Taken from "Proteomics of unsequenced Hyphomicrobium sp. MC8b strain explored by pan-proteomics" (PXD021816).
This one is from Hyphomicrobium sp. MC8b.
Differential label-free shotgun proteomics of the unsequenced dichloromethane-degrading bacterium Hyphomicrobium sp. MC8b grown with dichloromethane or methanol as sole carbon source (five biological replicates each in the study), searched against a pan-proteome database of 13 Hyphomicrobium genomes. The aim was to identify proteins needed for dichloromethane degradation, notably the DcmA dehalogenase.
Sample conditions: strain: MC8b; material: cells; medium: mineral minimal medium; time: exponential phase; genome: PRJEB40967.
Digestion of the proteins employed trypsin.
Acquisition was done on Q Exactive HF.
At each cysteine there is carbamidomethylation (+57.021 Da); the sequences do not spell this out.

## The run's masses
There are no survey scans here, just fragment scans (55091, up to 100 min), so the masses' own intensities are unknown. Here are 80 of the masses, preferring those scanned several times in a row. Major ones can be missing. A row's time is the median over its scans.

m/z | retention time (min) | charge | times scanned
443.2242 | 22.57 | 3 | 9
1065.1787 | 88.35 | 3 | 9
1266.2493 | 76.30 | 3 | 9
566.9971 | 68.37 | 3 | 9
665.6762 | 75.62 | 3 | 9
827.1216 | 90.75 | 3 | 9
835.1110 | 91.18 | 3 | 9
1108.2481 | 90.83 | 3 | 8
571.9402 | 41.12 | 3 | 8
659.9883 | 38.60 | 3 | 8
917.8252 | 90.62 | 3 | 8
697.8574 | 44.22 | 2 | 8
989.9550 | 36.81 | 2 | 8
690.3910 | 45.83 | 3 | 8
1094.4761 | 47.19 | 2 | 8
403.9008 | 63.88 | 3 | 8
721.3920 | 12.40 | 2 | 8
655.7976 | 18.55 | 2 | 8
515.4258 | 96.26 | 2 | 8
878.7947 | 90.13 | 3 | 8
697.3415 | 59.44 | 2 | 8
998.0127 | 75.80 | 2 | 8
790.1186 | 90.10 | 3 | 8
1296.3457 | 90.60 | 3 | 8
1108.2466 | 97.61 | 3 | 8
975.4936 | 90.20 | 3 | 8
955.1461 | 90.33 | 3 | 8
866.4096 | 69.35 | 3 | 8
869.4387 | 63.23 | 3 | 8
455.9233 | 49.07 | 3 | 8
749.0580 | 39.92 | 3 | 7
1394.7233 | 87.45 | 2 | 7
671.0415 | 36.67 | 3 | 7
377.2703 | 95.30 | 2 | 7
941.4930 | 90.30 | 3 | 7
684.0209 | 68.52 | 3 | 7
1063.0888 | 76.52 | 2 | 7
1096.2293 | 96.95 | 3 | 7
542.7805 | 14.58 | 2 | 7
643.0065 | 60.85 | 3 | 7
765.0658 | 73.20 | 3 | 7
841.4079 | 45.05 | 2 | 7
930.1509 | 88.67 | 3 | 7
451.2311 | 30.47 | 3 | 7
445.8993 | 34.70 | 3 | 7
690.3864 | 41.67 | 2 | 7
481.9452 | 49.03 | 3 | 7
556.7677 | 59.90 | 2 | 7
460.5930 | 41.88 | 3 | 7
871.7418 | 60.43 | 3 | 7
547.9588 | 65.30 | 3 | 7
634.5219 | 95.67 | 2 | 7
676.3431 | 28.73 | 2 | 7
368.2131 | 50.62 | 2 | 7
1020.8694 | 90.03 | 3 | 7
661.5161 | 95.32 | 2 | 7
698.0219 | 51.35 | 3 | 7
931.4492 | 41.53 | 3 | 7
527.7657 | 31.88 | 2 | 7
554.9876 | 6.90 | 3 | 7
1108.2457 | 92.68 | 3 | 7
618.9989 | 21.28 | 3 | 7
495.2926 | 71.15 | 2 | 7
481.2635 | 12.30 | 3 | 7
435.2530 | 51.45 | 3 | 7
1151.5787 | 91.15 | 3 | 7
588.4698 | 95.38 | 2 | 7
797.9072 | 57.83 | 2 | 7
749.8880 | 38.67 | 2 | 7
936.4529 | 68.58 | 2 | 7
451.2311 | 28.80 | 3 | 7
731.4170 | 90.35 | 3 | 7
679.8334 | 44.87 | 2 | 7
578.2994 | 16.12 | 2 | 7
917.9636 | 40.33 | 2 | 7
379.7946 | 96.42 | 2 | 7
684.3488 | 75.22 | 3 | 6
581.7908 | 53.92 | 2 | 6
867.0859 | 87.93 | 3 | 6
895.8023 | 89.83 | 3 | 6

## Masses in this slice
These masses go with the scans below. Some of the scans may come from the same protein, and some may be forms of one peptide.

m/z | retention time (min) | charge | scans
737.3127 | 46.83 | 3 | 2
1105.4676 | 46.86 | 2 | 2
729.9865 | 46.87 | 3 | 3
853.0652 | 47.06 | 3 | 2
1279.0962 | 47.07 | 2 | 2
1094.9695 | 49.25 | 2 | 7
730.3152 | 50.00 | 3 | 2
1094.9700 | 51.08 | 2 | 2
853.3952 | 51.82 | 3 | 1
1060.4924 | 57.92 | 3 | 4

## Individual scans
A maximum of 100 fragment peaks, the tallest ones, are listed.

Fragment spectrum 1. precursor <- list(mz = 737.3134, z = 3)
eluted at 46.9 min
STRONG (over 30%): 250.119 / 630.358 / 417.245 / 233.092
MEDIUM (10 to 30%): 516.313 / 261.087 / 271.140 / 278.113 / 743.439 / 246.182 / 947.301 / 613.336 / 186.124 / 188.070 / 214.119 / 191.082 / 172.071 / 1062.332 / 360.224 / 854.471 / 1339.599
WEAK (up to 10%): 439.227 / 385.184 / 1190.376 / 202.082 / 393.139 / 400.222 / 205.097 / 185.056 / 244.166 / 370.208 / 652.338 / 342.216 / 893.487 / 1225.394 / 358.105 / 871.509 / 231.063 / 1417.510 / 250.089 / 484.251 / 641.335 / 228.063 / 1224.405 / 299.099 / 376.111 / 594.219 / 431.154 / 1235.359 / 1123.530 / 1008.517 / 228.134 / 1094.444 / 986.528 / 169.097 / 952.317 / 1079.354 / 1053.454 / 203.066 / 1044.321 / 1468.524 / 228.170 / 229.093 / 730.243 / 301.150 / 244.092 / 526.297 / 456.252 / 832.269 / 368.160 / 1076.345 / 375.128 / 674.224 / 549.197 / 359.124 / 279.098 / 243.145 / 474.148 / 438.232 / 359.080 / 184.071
Identified fragments:
| m/z | ion |
|---|---|
| 246.182 | y2 |
| 360.224 | y3 |
| 417.245 | y4 |
| 516.313 | y5 |
| 630.358 | y6 |
| 743.439 | y7 |
| 871.509 | y8 |
| 986.528 | y9 |
| 1123.530 | y10 |
| 1339.599 | y12 |
| 278.113 | b2 |
| 393.139 | b3 |
| 594.219 | b5 |
| 1224.405 | b10 |
| 228.170 | y2-H2O |
| 342.216 | y3-H2O |
| 400.222 | y4-NH3 |
| 613.336 | y6-NH3 |
| 854.471 | y8-NH3 |
| 261.087 | b2-NH3 |
| 375.128 | b3-H2O |
| 376.111 | b3-NH3 |
| 250.119 | a2 |
| 172.071 | internal GN |
| 184.071 | internal SN-H2O |
| 185.056 | internal DS-H2O |
| 186.124 | internal NV-CO |
| 202.082 | internal SN |
| 203.066 | internal DS |
| 214.119 | internal NV |
| 228.134 | internal IN |
| 229.093 | internal NN |
| 244.092 | internal DQ |
| 271.140 | internal NVG |
| 279.098 | internal YD |
| 370.208 | internal VGNV |
| 385.184 | internal NVGN |
| 431.154 | internal DSNN |
Proposed peptide: NYDSNNYSEDDQINVGNVK + a sodium ion in place of a proton (+21.982 Da) (site open)
Reliability: 90%

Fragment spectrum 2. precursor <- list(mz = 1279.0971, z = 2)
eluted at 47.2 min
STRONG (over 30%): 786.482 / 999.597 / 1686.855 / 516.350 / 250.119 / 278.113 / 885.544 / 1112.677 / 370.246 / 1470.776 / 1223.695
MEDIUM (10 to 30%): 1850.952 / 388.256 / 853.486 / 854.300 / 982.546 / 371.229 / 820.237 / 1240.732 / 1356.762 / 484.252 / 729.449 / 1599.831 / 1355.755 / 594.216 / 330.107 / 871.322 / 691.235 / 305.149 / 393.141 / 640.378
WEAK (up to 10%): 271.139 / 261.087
Compared with scan 1, this peptide measures about 347.26 Da heavier. Recurring here: that scan's b2, b3 and b5. Moved by the same mass: that scan's y10 to 1470.776 (y13 here), y12 to 1686.855 (y15 here).
Identified fragments:
| m/z | ion |
|---|---|
| 388.256 | y3 |
| 516.350 | y4 |
| 729.449 | y6 |
| 786.482 | y7 |
| 885.544 | y8 |
| 999.597 | y9 |
| 1112.677 | y10 |
| 1240.732 | y11 |
| 1355.755 | y12 |
| 1470.776 | y13 |
| 1599.831 | y14 |
| 1686.855 | y15 |
| 278.113 | b2 |
| 393.141 | b3 |
| 594.216 | b5 |
| 871.322 | b7 |
| 370.246 | y3-H2O |
| 371.229 | y3-NH3 |
| 1223.695 | y11-NH3 |
| 261.087 | b2-NH3 |
| 691.235 | b6-NH3 |
| 854.300 | b7-NH3 |
| 250.119 | a2 |
| 271.139 | internal NVG |
| 1356.762 | y12 iso1 |
Proposed peptide: NYDSNNYSEDDQINVGNVKQLK
Reliability: 99%

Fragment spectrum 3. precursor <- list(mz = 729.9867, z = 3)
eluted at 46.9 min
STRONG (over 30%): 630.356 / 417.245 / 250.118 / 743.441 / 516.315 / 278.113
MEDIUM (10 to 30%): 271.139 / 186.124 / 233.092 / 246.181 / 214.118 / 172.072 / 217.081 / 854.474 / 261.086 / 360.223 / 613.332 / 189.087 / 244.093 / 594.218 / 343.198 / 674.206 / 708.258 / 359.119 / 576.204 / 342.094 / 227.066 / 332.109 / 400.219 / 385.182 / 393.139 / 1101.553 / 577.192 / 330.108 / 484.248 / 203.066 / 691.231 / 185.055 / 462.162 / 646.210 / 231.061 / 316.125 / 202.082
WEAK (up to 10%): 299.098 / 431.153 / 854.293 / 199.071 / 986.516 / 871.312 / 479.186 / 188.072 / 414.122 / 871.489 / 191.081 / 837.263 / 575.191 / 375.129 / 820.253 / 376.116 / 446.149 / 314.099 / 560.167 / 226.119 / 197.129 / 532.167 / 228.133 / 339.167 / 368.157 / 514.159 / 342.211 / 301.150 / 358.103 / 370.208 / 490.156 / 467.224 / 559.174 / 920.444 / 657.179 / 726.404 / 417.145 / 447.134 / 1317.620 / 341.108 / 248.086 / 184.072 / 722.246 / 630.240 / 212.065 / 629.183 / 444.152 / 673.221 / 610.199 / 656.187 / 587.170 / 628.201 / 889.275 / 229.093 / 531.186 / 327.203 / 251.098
Against scan 1, the neutral mass is about 21.98 Da lighter. Shared peaks include scan 1's y2, y3, y4, y5, y6, y7, y8 and y9. Moved by the same mass: scan 1's y10 to 1101.553, y12 to 1317.620.
Identified fragments:
| m/z | ion |
|---|---|
| 246.181 | y2 |
| 360.223 | y3 |
| 417.245 | y4 |
| 516.315 | y5 |
| 630.356 | y6 |
| 743.441 | y7 |
| 871.489 | y8 |
| 986.516 | y9 |
| 1101.553 | y10 |
| 1317.620 | y12 |
| 278.113 | b2 |
| 393.139 | b3 |
| 594.218 | b5 |
| 708.258 | b6 |
| 871.312 | b7 |
| 342.211 | y3-H2O |
| 343.198 | y3-NH3 |
| 400.219 | y4-NH3 |
| 613.332 | y6-NH3 |
| 854.474 | y8-NH3 |
| 261.086 | b2-NH3 |
| 375.129 | b3-H2O |
| 376.116 | b3-NH3 |
| 462.162 | b4-H2O |
| 576.204 | b5-H2O |
| 577.192 | b5-NH3 |
| 691.231 | b6-NH3 |
| 854.293 | b7-NH3 |
| 250.118 | a2 |
| 172.072 | internal GN |
| 184.072 | internal SN-H2O |
| 185.055 | internal DS-H2O |
| 186.124 | internal NV-CO |
| 189.087 | internal SE-CO |
| 199.071 | internal SE-H2O |
| 202.082 | internal SN |
| 203.066 | internal DS |
| 214.118 | internal NV |
| 217.081 | internal SE |
| 228.133 | internal IN |
| 229.093 | internal NN |
| 231.061 | internal DD |
| 244.093 | internal DQ |
| 271.139 | internal NVG |
| 314.099 | internal SED-H2O |
| 316.125 | internal SNN |
| 327.203 | internal INV |
| 332.109 | internal SED |
| 359.119 | internal DDQ |
| 370.208 | internal VGNV |
| 385.182 | internal NVGN |
| 431.153 | internal DSNN |
| 447.134 | internal SEDD |
| 479.186 | internal SNNY |
Proposed peptide: NYDSNNYSEDDQINVGNVK
Reliability: 99%

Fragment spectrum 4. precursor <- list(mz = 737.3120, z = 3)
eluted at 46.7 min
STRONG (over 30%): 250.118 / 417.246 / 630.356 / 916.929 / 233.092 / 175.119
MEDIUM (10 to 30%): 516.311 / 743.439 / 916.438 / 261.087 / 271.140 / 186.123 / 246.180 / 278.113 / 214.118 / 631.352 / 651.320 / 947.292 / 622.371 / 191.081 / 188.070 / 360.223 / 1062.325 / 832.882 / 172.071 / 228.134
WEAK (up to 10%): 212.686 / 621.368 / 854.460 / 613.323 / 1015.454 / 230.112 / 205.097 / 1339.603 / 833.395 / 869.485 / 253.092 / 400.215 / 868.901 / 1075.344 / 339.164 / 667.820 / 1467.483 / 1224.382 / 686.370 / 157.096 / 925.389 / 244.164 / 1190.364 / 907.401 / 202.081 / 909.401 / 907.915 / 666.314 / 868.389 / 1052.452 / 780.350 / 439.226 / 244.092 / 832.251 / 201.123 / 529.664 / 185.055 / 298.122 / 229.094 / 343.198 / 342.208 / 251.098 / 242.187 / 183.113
Same precursor as scan 1 and at about the same time. A modification may sit on another residue here, which would move the fragments between the two sites. Recurring here: scan 1's b2, y2, y3, y4, y5, y6, y7 and y12.
Identified fragments:
| m/z | ion |
|---|---|
| 246.180 | y2 |
| 360.223 | y3 |
| 417.246 | y4 |
| 516.311 | y5 |
| 630.356 | y6 |
| 743.439 | y7 |
| 1339.603 | y12 |
| 909.401 | y16^2 |
| 278.113 | b2 |
| 1467.483 | b12 |
| 343.198 | y3-NH3 |
| 400.215 | y4-NH3 |
| 613.323 | y6-NH3 |
| 854.460 | y8-NH3 |
| 261.087 | b2-NH3 |
| 250.118 | a2 |
| 157.096 | internal VG |
| 172.071 | internal GN |
| 186.123 | internal NV-CO |
| 202.081 | internal SN |
| 214.118 | internal NV |
| 228.134 | internal IN |
| 229.094 | internal NN |
| 244.092 | internal DQ |
| 271.140 | internal NVG |
Proposed peptide: NYDSNNYSEDDQINVGNVK with a sodium ion in place of a proton (+21.982 Da); the site is not settled
Reliability: 90%

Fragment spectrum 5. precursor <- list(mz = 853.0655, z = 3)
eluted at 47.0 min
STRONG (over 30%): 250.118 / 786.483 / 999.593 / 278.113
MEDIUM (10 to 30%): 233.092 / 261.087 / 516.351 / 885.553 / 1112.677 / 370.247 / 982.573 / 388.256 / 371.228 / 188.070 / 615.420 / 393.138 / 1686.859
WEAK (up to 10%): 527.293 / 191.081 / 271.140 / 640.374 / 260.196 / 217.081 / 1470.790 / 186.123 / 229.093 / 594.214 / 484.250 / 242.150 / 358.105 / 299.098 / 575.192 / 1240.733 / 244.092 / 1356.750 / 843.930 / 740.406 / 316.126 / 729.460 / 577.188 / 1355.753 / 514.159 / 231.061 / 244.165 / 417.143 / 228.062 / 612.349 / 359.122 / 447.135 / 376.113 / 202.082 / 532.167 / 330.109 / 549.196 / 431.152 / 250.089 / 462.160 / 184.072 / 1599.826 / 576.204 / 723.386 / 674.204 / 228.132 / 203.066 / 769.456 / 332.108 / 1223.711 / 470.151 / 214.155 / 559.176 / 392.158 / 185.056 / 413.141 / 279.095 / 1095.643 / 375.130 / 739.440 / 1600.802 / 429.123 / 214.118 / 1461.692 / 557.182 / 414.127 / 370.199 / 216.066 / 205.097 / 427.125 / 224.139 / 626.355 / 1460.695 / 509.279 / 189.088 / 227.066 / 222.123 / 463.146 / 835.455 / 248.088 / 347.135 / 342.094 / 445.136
Same neutral mass as scan 2, in a different charge state and at about the same time. The peaks in common include scan 2's y8, y9, y10, y11, y12, y13, y14 and y15.
Identified fragments:
| m/z | ion |
|---|---|
| 260.196 | y2 |
| 388.256 | y3 |
| 516.351 | y4 |
| 615.420 | y5 |
| 729.460 | y6 |
| 786.483 | y7 |
| 885.553 | y8 |
| 999.593 | y9 |
| 1112.677 | y10 |
| 1240.733 | y11 |
| 1355.753 | y12 |
| 1470.790 | y13 |
| 1599.826 | y14 |
| 1686.859 | y15 |
| 843.930 | y15^2 |
| 278.113 | b2 |
| 393.138 | b3 |
| 594.214 | b5 |
| 370.247 | y3-H2O |
| 371.228 | y3-NH3 |
| 769.456 | y7-NH3 |
| 982.573 | y9-NH3 |
| 1095.643 | y10-NH3 |
| 1223.711 | y11-NH3 |
| 612.349 | y11-NH3^2 |
| 261.087 | b2-NH3 |
| 375.130 | b3-H2O |
| 376.113 | b3-NH3 |
| 462.160 | b4-H2O |
| 463.146 | b4-NH3 |
| 576.204 | b5-H2O |
| 577.188 | b5-NH3 |
| 250.118 | a2 |
| 184.072 | internal SN-H2O |
| 185.056 | internal DS-H2O |
| 186.123 | internal NV-CO |
| 189.088 | internal SE-CO |
| 202.082 | internal SN |
| 203.066 | internal DS |
| 214.118 | internal NV |
| 214.155 | internal QI-CO |
| 217.081 | internal SE |
| 228.132 | internal IN |
| 229.093 | internal NN |
| 231.061 | internal DD |
| 242.150 | internal QI |
| 244.092 | internal DQ |
| 271.140 | internal NVG |
| 279.095 | internal YD |
| 316.126 | internal SNN |
| 332.108 | internal SED |
| 392.158 | internal NNY |
| 431.152 | internal DSNN |
| 447.135 | internal SEDD |
| 1356.750 | y12 iso1 |
Proposed peptide: NYDSNNYSEDDQINVGNVKQLK
Reliability: 99%

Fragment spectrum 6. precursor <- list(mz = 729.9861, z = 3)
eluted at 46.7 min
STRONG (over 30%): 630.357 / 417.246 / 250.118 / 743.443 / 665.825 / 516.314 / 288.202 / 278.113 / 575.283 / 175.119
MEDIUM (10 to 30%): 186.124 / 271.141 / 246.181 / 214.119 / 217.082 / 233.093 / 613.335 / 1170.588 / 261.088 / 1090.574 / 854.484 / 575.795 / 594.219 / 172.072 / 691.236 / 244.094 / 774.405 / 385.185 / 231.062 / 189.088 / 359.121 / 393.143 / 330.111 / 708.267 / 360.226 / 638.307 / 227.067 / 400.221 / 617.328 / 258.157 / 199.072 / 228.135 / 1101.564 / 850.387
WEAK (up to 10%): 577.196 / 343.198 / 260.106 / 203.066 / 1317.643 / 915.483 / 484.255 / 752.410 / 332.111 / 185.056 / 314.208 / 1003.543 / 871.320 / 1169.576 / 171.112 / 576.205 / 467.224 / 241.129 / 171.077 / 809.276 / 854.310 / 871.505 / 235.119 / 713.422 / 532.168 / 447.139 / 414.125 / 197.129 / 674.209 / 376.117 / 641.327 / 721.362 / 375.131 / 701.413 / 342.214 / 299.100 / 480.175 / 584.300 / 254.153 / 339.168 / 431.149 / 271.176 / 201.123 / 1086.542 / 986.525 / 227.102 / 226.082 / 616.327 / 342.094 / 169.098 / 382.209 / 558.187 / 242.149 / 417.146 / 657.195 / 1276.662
The same precursor as scan 3 and at about the same time. Shared peaks include scan 3's y4, y5, y6, y7, y8, y9, y10 and y12.
Identified fragments:
| m/z | ion |
|---|---|
| 246.181 | y2 |
| 360.226 | y3 |
| 417.246 | y4 |
| 516.314 | y5 |
| 630.357 | y6 |
| 743.443 | y7 |
| 871.505 | y8 |
| 986.525 | y9 |
| 1101.564 | y10 |
| 1317.643 | y12 |
| 278.113 | b2 |
| 393.143 | b3 |
| 480.175 | b4 |
| 594.219 | b5 |
| 708.267 | b6 |
| 871.320 | b7 |
| 342.214 | y3-H2O |
| 343.198 | y3-NH3 |
| 400.221 | y4-NH3 |
| 613.335 | y6-NH3 |
| 854.484 | y8-NH3 |
| 260.106 | b2-H2O |
| 261.088 | b2-NH3 |
| 375.131 | b3-H2O |
| 376.117 | b3-NH3 |
| 576.205 | b5-H2O |
| 577.196 | b5-NH3 |
| 691.236 | b6-NH3 |
| 854.310 | b7-NH3 |
| 250.118 | a2 |
| 172.072 | internal GN |
| 185.056 | internal DS-H2O |
| 186.124 | internal NV-CO |
| 189.088 | internal SE-CO |
| 199.072 | internal SE-H2O |
| 203.066 | internal DS |
| 214.119 | internal NV |
| 217.082 | internal SE |
| 228.135 | internal IN |
| 231.062 | internal DD |
| 242.149 | internal QI |
| 244.094 | internal DQ |
| 271.141 | internal NVG |
| 332.111 | internal SED |
| 359.121 | internal DDQ |
| 385.185 | internal NVGN |
| 447.139 | internal SEDD |
Proposed peptide: NYDSNNYSEDDQINVGNVK
Reliability: 99%

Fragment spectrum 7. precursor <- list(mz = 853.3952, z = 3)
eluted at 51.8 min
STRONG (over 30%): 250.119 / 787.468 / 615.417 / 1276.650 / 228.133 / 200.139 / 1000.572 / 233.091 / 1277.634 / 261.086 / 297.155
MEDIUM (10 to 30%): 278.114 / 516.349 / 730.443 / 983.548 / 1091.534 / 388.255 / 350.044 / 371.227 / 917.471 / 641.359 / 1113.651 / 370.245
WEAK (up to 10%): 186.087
Against scan 2, this peptide measures about 0.98 Da heavier. Recurring here: that scan's b2, y3 and y4. Moved by the same mass: scan 2's y6 to 730.443, y7 to 787.468, y9 to 1000.572, y10 to 1113.651.
Identified fragments:
| m/z | ion |
|---|---|
| 388.255 | y3 |
| 516.349 | y4 |
| 615.417 | y5 |
| 730.443 | y6 |
| 787.468 | y7 |
| 1000.572 | y9 |
| 1113.651 | y10 |
| 278.114 | b2 |
| 370.245 | y3-H2O |
| 371.227 | y3-NH3 |
| 983.548 | y9-NH3 |
| 261.086 | b2-NH3 |
| 250.119 | a2 |
| 200.139 | internal IN-CO |
| 228.133 | internal IN |
Proposed peptide: NYDSNNYSEDDQINVGN(deam)VKQLK
Reliability: 90%

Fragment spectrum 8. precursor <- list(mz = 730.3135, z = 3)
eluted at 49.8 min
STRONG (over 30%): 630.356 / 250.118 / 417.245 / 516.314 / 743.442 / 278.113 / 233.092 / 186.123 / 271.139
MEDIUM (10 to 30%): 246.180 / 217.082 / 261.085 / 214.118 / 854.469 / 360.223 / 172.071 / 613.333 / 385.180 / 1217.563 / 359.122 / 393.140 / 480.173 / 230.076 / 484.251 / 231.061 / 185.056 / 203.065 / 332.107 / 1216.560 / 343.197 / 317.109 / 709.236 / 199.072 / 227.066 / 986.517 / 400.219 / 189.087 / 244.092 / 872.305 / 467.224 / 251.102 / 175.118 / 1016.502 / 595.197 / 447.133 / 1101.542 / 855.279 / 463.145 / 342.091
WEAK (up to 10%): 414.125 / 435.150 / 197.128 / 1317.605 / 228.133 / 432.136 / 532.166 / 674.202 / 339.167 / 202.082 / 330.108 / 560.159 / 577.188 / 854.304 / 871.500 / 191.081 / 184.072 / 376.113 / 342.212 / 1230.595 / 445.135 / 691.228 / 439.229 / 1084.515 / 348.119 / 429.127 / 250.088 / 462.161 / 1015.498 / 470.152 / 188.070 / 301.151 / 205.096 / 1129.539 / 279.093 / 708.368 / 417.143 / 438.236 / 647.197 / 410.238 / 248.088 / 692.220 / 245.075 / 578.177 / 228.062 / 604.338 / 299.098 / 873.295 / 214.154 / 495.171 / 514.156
Relative to scan 3, this peptide measures about 0.98 Da heavier. Recurring here: scan 3's y3, y4, y5, y6, y7, y8, y9 and y10. Moved by the same mass: that scan's b5 to 595.197, b6 to 709.236, b7 to 872.305.
Identified fragments:
| m/z | ion |
|---|---|
| 246.180 | y2 |
| 360.223 | y3 |
| 417.245 | y4 |
| 516.314 | y5 |
| 630.356 | y6 |
| 743.442 | y7 |
| 871.500 | y8 |
| 986.517 | y9 |
| 1101.542 | y10 |
| 1230.595 | y11 |
| 278.113 | b2 |
| 393.140 | b3 |
| 480.173 | b4 |
| 595.197 | b5 |
| 709.236 | b6 |
| 872.305 | b7 |
| 342.212 | y3-H2O |
| 343.197 | y3-NH3 |
| 400.219 | y4-NH3 |
| 613.333 | y6-NH3 |
| 854.469 | y8-NH3 |
| 1084.515 | y10-NH3 |
| 261.085 | b2-NH3 |
| 376.113 | b3-NH3 |
| 462.161 | b4-H2O |
| 463.145 | b4-NH3 |
| 577.188 | b5-H2O |
| 578.177 | b5-NH3 |
| 691.228 | b6-H2O |
| 692.220 | b6-NH3 |
| 854.304 | b7-H2O |
| 855.279 | b7-NH3 |
| 250.118 | a2 |
| 172.071 | internal GN |
| 185.056 | internal DS-H2O |
| 186.123 | internal NV-CO |
| 189.087 | internal SE-CO |
| 199.072 | internal SE-H2O |
| 202.082 | internal N(deam)N-CO |
| 203.065 | internal DS |
| 214.118 | internal NV |
| 217.082 | internal SE |
| 227.066 | internal ED-H2O |
| 228.133 | internal IN |
| 230.076 | internal N(deam)N |
| 231.061 | internal DD |
| 233.092 | internal YS-H2O |
| 244.092 | internal DQ |
| 245.075 | internal ED |
| 251.102 | internal YS |
| 271.139 | internal NVG |
| 299.098 | internal SN(deam)N-H2O |
| 317.109 | internal SN(deam)N |
| 332.107 | internal SED |
| 385.180 | internal NVGN |
| 432.136 | internal DSN(deam)N |
| 447.133 | internal SEDD |
| 495.171 | internal YSED |
Proposed peptide: NYDSN(deam)NYSEDDQINVGNVK
Reliability: 90%
Other contenders: NYDSNN(deam)YSEDDQINVGNVK (5%)
The site of the modification is ambiguous.

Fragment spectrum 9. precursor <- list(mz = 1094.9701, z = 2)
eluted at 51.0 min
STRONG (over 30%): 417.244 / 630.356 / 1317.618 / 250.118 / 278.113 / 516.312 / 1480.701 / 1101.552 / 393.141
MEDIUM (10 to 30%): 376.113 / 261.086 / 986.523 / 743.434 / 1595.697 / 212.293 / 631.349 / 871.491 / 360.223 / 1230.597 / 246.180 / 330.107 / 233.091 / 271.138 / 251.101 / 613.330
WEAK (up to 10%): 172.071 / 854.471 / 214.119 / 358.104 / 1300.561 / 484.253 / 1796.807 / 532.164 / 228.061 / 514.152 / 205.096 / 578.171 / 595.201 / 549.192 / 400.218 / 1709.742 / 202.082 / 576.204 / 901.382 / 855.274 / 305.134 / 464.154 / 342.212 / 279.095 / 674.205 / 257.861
The same neutral mass as scan 8, at another charge. The peaks in common include scan 8's y4, y5, y6, y7, y8, y9, y10 and y11.
Identified fragments:
| m/z | ion |
|---|---|
| 246.180 | y2 |
| 360.223 | y3 |
| 417.244 | y4 |
| 516.312 | y5 |
| 630.356 | y6 |
| 743.434 | y7 |
| 871.491 | y8 |
| 986.523 | y9 |
| 1101.552 | y10 |
| 1230.597 | y11 |
| 1317.618 | y12 |
| 1480.701 | y13 |
| 1709.742 | y15 |
| 1796.807 | y16 |
| 278.113 | b2 |
| 393.141 | b3 |
| 595.201 | b5 |
| 342.212 | y3-H2O |
| 400.218 | y4-NH3 |
| 613.330 | y6-NH3 |
| 854.471 | y8-NH3 |
| 261.086 | b2-NH3 |
| 376.113 | b3-NH3 |
| 578.171 | b5-NH3 |
| 855.274 | b7-NH3 |
| 250.118 | a2 |
| 172.071 | internal GN |
| 214.119 | internal NV |
| 233.091 | internal YS-H2O |
| 251.101 | internal YS |
| 271.138 | internal NVG |
| 279.095 | internal YD |
Proposed peptide: NYDSN(deam)NYSEDDQINVGNVK
Reliability: 80%
Other contenders: NYDSNN(deam)YSEDDQINVGNVK (15%)
The site of the modification is ambiguous.

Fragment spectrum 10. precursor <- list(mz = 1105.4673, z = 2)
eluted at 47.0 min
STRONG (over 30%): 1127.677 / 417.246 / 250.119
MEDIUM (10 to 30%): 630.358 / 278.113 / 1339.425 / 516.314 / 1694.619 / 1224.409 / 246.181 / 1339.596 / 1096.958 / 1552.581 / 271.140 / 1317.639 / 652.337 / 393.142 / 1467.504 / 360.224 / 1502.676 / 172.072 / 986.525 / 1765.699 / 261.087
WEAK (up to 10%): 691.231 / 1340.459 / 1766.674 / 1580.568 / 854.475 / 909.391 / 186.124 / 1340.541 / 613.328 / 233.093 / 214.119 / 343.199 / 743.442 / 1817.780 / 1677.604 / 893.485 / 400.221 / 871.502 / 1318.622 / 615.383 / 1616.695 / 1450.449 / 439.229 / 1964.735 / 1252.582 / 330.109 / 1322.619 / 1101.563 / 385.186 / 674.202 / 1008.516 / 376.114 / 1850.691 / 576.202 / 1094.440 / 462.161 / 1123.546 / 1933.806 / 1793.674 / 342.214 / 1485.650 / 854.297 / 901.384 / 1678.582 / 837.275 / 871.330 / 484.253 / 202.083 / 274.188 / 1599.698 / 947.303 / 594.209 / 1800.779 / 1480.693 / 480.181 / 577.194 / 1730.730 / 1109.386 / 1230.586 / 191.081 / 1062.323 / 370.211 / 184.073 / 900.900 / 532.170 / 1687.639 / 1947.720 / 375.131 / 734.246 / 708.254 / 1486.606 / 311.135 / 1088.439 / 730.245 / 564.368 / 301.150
Same neutral mass as scan 1, at another charge and at about the same time. A modification may sit on another residue here, which would move the fragments between the two sites. Shared peaks include that scan's y3, y4, y5, y6, y7, y8, y9 and y12.
Identified fragments:
| m/z | ion |
|---|---|
| 246.181 | y2 |
| 360.224 | y3 |
| 417.246 | y4 |
| 516.314 | y5 |
| 630.358 | y6 |
| 743.442 | y7 |
| 871.502 | y8 |
| 986.525 | y9 |
| 1101.563 | y10 |
| 1252.582 | y11 |
| 1339.596 | y12 |
| 1502.676 | y13 |
| 1616.695 | y14 |
| 1730.730 | y15 |
| 1817.780 | y16 |
| 909.391 | y16^2 |
| 278.113 | b2 |
| 393.142 | b3 |
| 480.181 | b4 |
| 594.209 | b5 |
| 708.254 | b6 |
| 871.330 | b7 |
| 1109.386 | b9 |
| 1224.409 | b10 |
| 1339.425 | b11 |
| 1467.504 | b12 |
| 1580.568 | b13 |
| 1694.619 | b14 |
| 1793.674 | b15 |
| 1850.691 | b16 |
| 1964.735 | b17 |
| 342.214 | y3-H2O |
| 343.199 | y3-NH3 |
| 400.221 | y4-NH3 |
| 613.328 | y6-NH3 |
| 854.475 | y8-NH3 |
| 1485.650 | y13-NH3 |
| 1599.698 | y14-NH3 |
| 1800.779 | y16-NH3 |
| 900.900 | y16-NH3^2 |
| 261.087 | b2-NH3 |
| 375.131 | b3-H2O |
| 376.114 | b3-NH3 |
| 462.161 | b4-H2O |
| 576.202 | b5-H2O |
| 577.194 | b5-NH3 |
| 691.231 | b6-NH3 |
| 854.297 | b7-NH3 |
| 1450.449 | b12-NH3 |
| 1677.604 | b14-NH3 |
| 1947.720 | b17-NH3 |
| 250.119 | a2 |
| 1552.581 | a13 |
| 1765.699 | a15 |
| 1096.958 | prec-NH3^2 |
| 172.072 | internal GN |
| 184.073 | internal SN-H2O |
| 186.124 | internal NV-CO |
| 202.083 | internal SN |
| 214.119 | internal NV |
| 271.140 | internal NVG |
| 370.211 | internal VGNV |
| 385.186 | internal NVGN |
Proposed peptide: NYDSNNYSEDDQINVGNVK plus a sodium ion in place of a proton (+21.982 Da), site not determined
Reliability: 90%

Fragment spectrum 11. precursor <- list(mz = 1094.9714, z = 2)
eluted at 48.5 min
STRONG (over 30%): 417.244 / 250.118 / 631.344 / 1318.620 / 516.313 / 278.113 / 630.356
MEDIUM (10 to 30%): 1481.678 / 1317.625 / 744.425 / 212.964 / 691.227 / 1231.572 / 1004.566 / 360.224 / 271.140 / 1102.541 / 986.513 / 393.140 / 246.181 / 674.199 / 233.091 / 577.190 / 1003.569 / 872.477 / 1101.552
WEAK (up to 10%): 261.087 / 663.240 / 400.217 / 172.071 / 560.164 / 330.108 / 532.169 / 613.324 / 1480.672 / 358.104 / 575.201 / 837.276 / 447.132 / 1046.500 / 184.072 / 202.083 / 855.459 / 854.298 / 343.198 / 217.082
Same neutral mass as scan 8, at another charge. A modification may sit on another residue here, which would move the fragments between the two sites. Shared peaks include that scan's b2, b3, y2, y3, y4 and y5.
Identified fragments:
| m/z | ion |
|---|---|
| 246.181 | y2 |
| 360.224 | y3 |
| 417.244 | y4 |
| 516.313 | y5 |
| 631.344 | y6 |
| 744.425 | y7 |
| 872.477 | y8 |
| 1102.541 | y10 |
| 1231.572 | y11 |
| 1318.620 | y12 |
| 1481.678 | y13 |
| 278.113 | b2 |
| 393.140 | b3 |
| 343.198 | y3-NH3 |
| 400.217 | y4-NH3 |
| 855.459 | y8-NH3 |
| 261.087 | b2-NH3 |
| 577.190 | b5-NH3 |
| 691.227 | b6-NH3 |
| 854.298 | b7-NH3 |
| 250.118 | a2 |
| 172.071 | internal GN |
| 184.072 | internal SN-H2O |
| 202.083 | internal SN |
| 217.082 | internal SE |
| 271.140 | internal VGN |
| 447.132 | internal SEDD |
Proposed peptide: NYDSNNYSEDDQIN(deam)VGNVK
Reliability: 95%

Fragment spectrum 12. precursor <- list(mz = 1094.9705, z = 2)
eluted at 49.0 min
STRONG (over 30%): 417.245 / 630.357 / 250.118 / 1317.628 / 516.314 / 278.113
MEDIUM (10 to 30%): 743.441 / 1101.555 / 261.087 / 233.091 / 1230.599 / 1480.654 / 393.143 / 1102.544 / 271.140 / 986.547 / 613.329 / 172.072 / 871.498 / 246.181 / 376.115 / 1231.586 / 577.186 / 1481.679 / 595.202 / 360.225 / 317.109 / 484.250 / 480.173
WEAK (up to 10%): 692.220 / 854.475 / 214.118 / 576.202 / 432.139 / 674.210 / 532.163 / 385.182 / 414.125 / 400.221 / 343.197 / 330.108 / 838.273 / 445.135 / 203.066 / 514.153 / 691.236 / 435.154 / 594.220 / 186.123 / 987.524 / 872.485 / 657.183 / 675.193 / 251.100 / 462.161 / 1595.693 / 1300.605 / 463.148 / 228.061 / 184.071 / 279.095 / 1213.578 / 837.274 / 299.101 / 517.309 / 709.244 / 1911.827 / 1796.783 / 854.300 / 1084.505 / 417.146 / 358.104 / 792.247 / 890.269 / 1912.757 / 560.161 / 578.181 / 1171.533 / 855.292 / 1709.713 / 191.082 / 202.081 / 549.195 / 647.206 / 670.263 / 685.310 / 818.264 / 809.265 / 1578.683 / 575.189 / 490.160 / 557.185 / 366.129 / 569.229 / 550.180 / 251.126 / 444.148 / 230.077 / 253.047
Identified fragments:
| m/z | ion |
|---|---|
| 246.181 | y2 |
| 360.225 | y3 |
| 417.245 | y4 |
| 516.314 | y5 |
| 630.357 | y6 |
| 743.441 | y7 |
| 871.498 | y8 |
| 1101.555 | y10 |
| 1230.599 | y11 |
| 1317.628 | y12 |
| 1796.783 | y16 |
| 1911.827 | y17 |
| 278.113 | b2 |
| 393.143 | b3 |
| 480.173 | b4 |
| 595.202 | b5 |
| 709.244 | b6 |
| 343.197 | y3-NH3 |
| 400.221 | y4-NH3 |
| 613.329 | y6-NH3 |
| 854.475 | y8-NH3 |
| 1213.578 | y11-NH3 |
| 1300.605 | y12-NH3 |
| 261.087 | b2-NH3 |
| 376.115 | b3-NH3 |
| 462.161 | b4-H2O |
| 463.148 | b4-NH3 |
| 577.186 | b5-H2O |
| 691.236 | b6-H2O |
| 692.220 | b6-NH3 |
| 854.300 | b7-H2O |
| 250.118 | a2 |
| 172.072 | internal GN |
| 186.123 | internal NV-CO |
| 202.081 | internal N(deam)N-CO |
| 203.066 | internal DS |
| 214.118 | internal NV |
| 230.077 | internal N(deam)N |
| 271.140 | internal NVG |
| 279.095 | internal YD |
| 299.101 | internal SN(deam)N-H2O |
| 317.109 | internal SN(deam)N |
| 366.129 | internal YDS |
| 385.182 | internal NVGN |
| 432.139 | internal DSN(deam)N |
Proposed peptide: NYDSN(deam)NYSEDDQINVGNVK
Reliability: 50%
Other contenders: NYDSNN(deam)YSEDDQINVGNVK (45%)
The site of the modification is ambiguous.

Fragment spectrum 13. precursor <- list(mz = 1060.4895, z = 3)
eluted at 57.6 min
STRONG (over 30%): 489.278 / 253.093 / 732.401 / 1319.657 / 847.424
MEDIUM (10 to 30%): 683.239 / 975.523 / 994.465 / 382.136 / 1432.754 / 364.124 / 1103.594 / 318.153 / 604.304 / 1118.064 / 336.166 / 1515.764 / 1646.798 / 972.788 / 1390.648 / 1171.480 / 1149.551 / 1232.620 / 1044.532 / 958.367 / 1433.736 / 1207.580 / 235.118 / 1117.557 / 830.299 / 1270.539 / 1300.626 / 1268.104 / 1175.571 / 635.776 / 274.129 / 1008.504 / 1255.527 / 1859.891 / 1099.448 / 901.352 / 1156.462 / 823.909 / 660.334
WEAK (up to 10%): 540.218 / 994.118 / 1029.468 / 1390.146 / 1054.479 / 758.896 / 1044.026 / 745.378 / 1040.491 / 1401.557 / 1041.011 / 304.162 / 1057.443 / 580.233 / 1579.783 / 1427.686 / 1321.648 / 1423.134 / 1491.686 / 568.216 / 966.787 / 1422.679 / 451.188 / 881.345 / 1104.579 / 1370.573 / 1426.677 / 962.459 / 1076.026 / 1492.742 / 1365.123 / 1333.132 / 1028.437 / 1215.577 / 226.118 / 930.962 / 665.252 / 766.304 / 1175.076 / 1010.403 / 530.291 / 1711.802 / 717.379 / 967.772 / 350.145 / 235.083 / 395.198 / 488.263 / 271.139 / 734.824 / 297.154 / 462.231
Identified fragments: none made
Proposed peptide: none found

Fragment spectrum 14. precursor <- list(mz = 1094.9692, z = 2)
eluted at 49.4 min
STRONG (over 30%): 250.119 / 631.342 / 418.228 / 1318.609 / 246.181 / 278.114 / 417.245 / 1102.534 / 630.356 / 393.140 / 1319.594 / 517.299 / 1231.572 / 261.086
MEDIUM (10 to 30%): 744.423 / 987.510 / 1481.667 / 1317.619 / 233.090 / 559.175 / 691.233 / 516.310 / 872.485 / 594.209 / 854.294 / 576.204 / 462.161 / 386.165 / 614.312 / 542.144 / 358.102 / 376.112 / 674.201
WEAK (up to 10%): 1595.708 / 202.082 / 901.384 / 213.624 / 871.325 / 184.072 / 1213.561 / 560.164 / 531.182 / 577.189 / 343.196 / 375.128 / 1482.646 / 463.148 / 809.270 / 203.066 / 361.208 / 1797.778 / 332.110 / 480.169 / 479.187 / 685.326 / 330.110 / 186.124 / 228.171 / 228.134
Same precursor as scan 11. A modification may sit on another residue here, which would move the fragments between the two sites. Shared peaks include that scan's y2, y6, y7, y8, y10, y11, y12 and y13.
Identified fragments:
| m/z | ion |
|---|---|
| 246.181 | y2 |
| 361.208 | y3 |
| 418.228 | y4 |
| 517.299 | y5 |
| 631.342 | y6 |
| 744.423 | y7 |
| 872.485 | y8 |
| 987.510 | y9 |
| 1102.534 | y10 |
| 1231.572 | y11 |
| 1318.609 | y12 |
| 1481.667 | y13 |
| 1595.708 | y14 |
| 278.114 | b2 |
| 393.140 | b3 |
| 480.169 | b4 |
| 594.209 | b5 |
| 871.325 | b7 |
| 228.171 | y2-H2O |
| 343.196 | y3-H2O |
| 614.312 | y6-NH3 |
| 1213.561 | y11-H2O |
| 261.086 | b2-NH3 |
| 375.128 | b3-H2O |
| 376.112 | b3-NH3 |
| 462.161 | b4-H2O |
| 463.148 | b4-NH3 |
| 576.204 | b5-H2O |
| 577.189 | b5-NH3 |
| 691.233 | b6-NH3 |
| 854.294 | b7-NH3 |
| 250.119 | a2 |
| 184.072 | internal SN-H2O |
| 202.082 | internal SN |
| 203.066 | internal DS |
| 228.134 | internal IN |
| 332.110 | internal SED |
| 386.165 | internal NVGN(deam) |
| 479.187 | internal SNNY |
Proposed peptide: NYDSNNYSEDDQINVGN(deam)VK
Reliability: 99%

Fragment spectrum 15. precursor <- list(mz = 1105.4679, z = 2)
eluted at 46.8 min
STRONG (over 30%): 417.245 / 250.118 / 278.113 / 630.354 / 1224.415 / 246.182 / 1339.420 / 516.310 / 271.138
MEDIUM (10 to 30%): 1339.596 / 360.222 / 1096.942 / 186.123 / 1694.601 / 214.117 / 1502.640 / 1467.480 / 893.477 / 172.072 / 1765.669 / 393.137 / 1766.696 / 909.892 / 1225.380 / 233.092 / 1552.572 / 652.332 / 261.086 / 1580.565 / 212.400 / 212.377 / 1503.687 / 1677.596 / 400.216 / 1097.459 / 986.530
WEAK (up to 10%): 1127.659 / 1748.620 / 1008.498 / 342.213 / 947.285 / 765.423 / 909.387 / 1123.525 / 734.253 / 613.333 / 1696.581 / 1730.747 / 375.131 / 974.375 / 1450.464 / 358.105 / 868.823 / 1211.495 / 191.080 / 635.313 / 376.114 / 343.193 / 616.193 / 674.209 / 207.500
The same precursor as scan 10 and at about the same time. A modification may sit on another residue here, which would move the fragments between the two sites. Shared peaks include scan 10's y3, y4, y5, y6, y9, y12, y15 and y16^2.
Identified fragments:
| m/z | ion |
|---|---|
| 246.182 | y2 |
| 360.222 | y3 |
| 417.245 | y4 |
| 516.310 | y5 |
| 630.354 | y6 |
| 986.530 | y9 |
| 1123.525 | y10 |
| 1339.596 | y12 |
| 1502.640 | y13 |
| 1730.747 | y15 |
| 909.387 | y16^2 |
| 278.113 | b2 |
| 393.137 | b3 |
| 1224.415 | b10 |
| 1339.420 | b11 |
| 1467.480 | b12 |
| 1580.565 | b13 |
| 1694.601 | b14 |
| 342.213 | y3-H2O |
| 343.193 | y3-NH3 |
| 400.216 | y4-NH3 |
| 613.333 | y6-NH3 |
| 261.086 | b2-NH3 |
| 375.131 | b3-H2O |
| 376.114 | b3-NH3 |
| 1450.464 | b12-NH3 |
| 1677.596 | b14-NH3 |
| 250.118 | a2 |
| 1552.572 | a13 |
| 1096.942 | prec-NH3^2 |
| 172.072 | internal GN |
| 186.123 | internal NV-CO |
| 214.117 | internal NV |
| 271.138 | internal NVG |
Proposed peptide: NYDSNNYSEDDQINVGNVK with a sodium ion in place of a proton (+21.982 Da); the site is not settled
Reliability: 90%

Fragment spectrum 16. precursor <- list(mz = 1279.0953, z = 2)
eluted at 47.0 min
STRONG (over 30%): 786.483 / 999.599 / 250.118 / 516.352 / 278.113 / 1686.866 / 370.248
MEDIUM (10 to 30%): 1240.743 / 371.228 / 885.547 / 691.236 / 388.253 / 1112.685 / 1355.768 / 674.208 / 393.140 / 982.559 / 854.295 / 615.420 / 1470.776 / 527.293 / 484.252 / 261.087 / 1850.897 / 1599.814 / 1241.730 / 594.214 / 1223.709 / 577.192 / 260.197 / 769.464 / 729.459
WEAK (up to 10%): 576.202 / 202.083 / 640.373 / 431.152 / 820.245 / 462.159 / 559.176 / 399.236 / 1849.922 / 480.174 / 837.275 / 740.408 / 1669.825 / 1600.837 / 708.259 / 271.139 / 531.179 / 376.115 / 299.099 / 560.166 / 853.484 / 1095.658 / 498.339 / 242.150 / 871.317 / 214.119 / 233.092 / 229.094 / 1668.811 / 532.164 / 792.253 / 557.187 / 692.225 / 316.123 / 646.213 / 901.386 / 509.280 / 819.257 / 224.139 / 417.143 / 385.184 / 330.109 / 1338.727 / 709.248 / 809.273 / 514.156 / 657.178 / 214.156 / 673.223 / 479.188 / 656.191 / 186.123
Same neutral mass as scan 5, in a different charge state and at about the same time. The peaks in common include scan 5's y8, y9, y10, y11, y12, y13, y14 and y15.
Identified fragments:
| m/z | ion |
|---|---|
| 260.197 | y2 |
| 388.253 | y3 |
| 516.352 | y4 |
| 615.420 | y5 |
| 729.459 | y6 |
| 786.483 | y7 |
| 885.547 | y8 |
| 999.599 | y9 |
| 1112.685 | y10 |
| 1240.743 | y11 |
| 1355.768 | y12 |
| 1470.776 | y13 |
| 1599.814 | y14 |
| 1686.866 | y15 |
| 1849.922 | y16 |
| 278.113 | b2 |
| 393.140 | b3 |
| 480.174 | b4 |
| 594.214 | b5 |
| 708.259 | b6 |
| 871.317 | b7 |
| 370.248 | y3-H2O |
| 371.228 | y3-NH3 |
| 498.339 | y4-H2O |
| 769.464 | y7-NH3 |
| 982.559 | y9-NH3 |
| 1095.658 | y10-NH3 |
| 1223.709 | y11-NH3 |
| 1338.727 | y12-NH3 |
| 1669.825 | y15-NH3 |
| 261.087 | b2-NH3 |
| 376.115 | b3-NH3 |
| 462.159 | b4-H2O |
| 576.202 | b5-H2O |
| 577.192 | b5-NH3 |
| 691.236 | b6-NH3 |
| 854.295 | b7-NH3 |
| 250.118 | a2 |
| 186.123 | internal NV-CO |
| 202.083 | internal SN |
| 214.119 | internal NV |
| 214.156 | internal QI-CO |
| 229.094 | internal NN |
| 242.150 | internal QI |
| 271.139 | internal NVG |
| 316.123 | internal SNN |
| 385.184 | internal NVGN |
| 399.236 | internal GNVK |
| 431.152 | internal DSNN |
| 479.188 | internal SNNY |
Proposed peptide: NYDSNNYSEDDQINVGNVKQLK
Reliability: 99%

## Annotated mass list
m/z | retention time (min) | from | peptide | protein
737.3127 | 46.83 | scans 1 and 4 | NYDSNNYSEDDQINVGNVK and a sodium ion in place of a proton (+21.982 Da), position not fixed by the fragments | Methanol dehydrogenase (Cytochrome) large subunit apoprotein (A0A1I7NHC5)
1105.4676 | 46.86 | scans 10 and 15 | NYDSNNYSEDDQINVGNVK, carrying a sodium ion in place of a proton (+21.982 Da) at an undetermined site | Methanol dehydrogenase (Cytochrome) large subunit apoprotein (A0A1I7NHC5)
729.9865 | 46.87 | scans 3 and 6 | NYDSNNYSEDDQINVGNVK | Methanol dehydrogenase (Cytochrome) large subunit apoprotein (A0A1I7NHC5)
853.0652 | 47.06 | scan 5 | NYDSNNYSEDDQINVGNVKQLK | Methanol dehydrogenase (Cytochrome) large subunit apoprotein (A0A1I7NHC5)
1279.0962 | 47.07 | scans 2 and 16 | NYDSNNYSEDDQINVGNVKQLK | Methanol dehydrogenase (Cytochrome) large subunit apoprotein (A0A1I7NHC5)
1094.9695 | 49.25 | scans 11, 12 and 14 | NYDSNNYSEDDQINVGN(deam)VK | Methanol dehydrogenase (Cytochrome) large subunit apoprotein (A0A1I7NHC5)
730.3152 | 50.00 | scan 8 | NYDSN(deam)NYSEDDQINVGNVK (site uncertain) | Methanol dehydrogenase (Cytochrome) large subunit apoprotein (A0A1I7NHC5)
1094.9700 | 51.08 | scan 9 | NYDSN(deam)NYSEDDQINVGNVK (site uncertain) | Methanol dehydrogenase (Cytochrome) large subunit apoprotein (A0A1I7NHC5)
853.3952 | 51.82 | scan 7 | NYDSNNYSEDDQINVGN(deam)VKQLK | Methanol dehydrogenase (Cytochrome) large subunit apoprotein (A0A1I7NHC5)
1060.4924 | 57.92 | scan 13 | no label | -

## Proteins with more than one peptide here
- Scans 1, 2, 3, 4, 5, 6, 7, 8, 9, 10, 11, 12, 14, 15 and 16: 2 peptides of Methanol dehydrogenase (Cytochrome) large subunit apoprotein (SAMN04488557_2193, A0A1I7NHC5, Hyphomicrobium facile). These scans cover residues 52-73 of its 629 residues.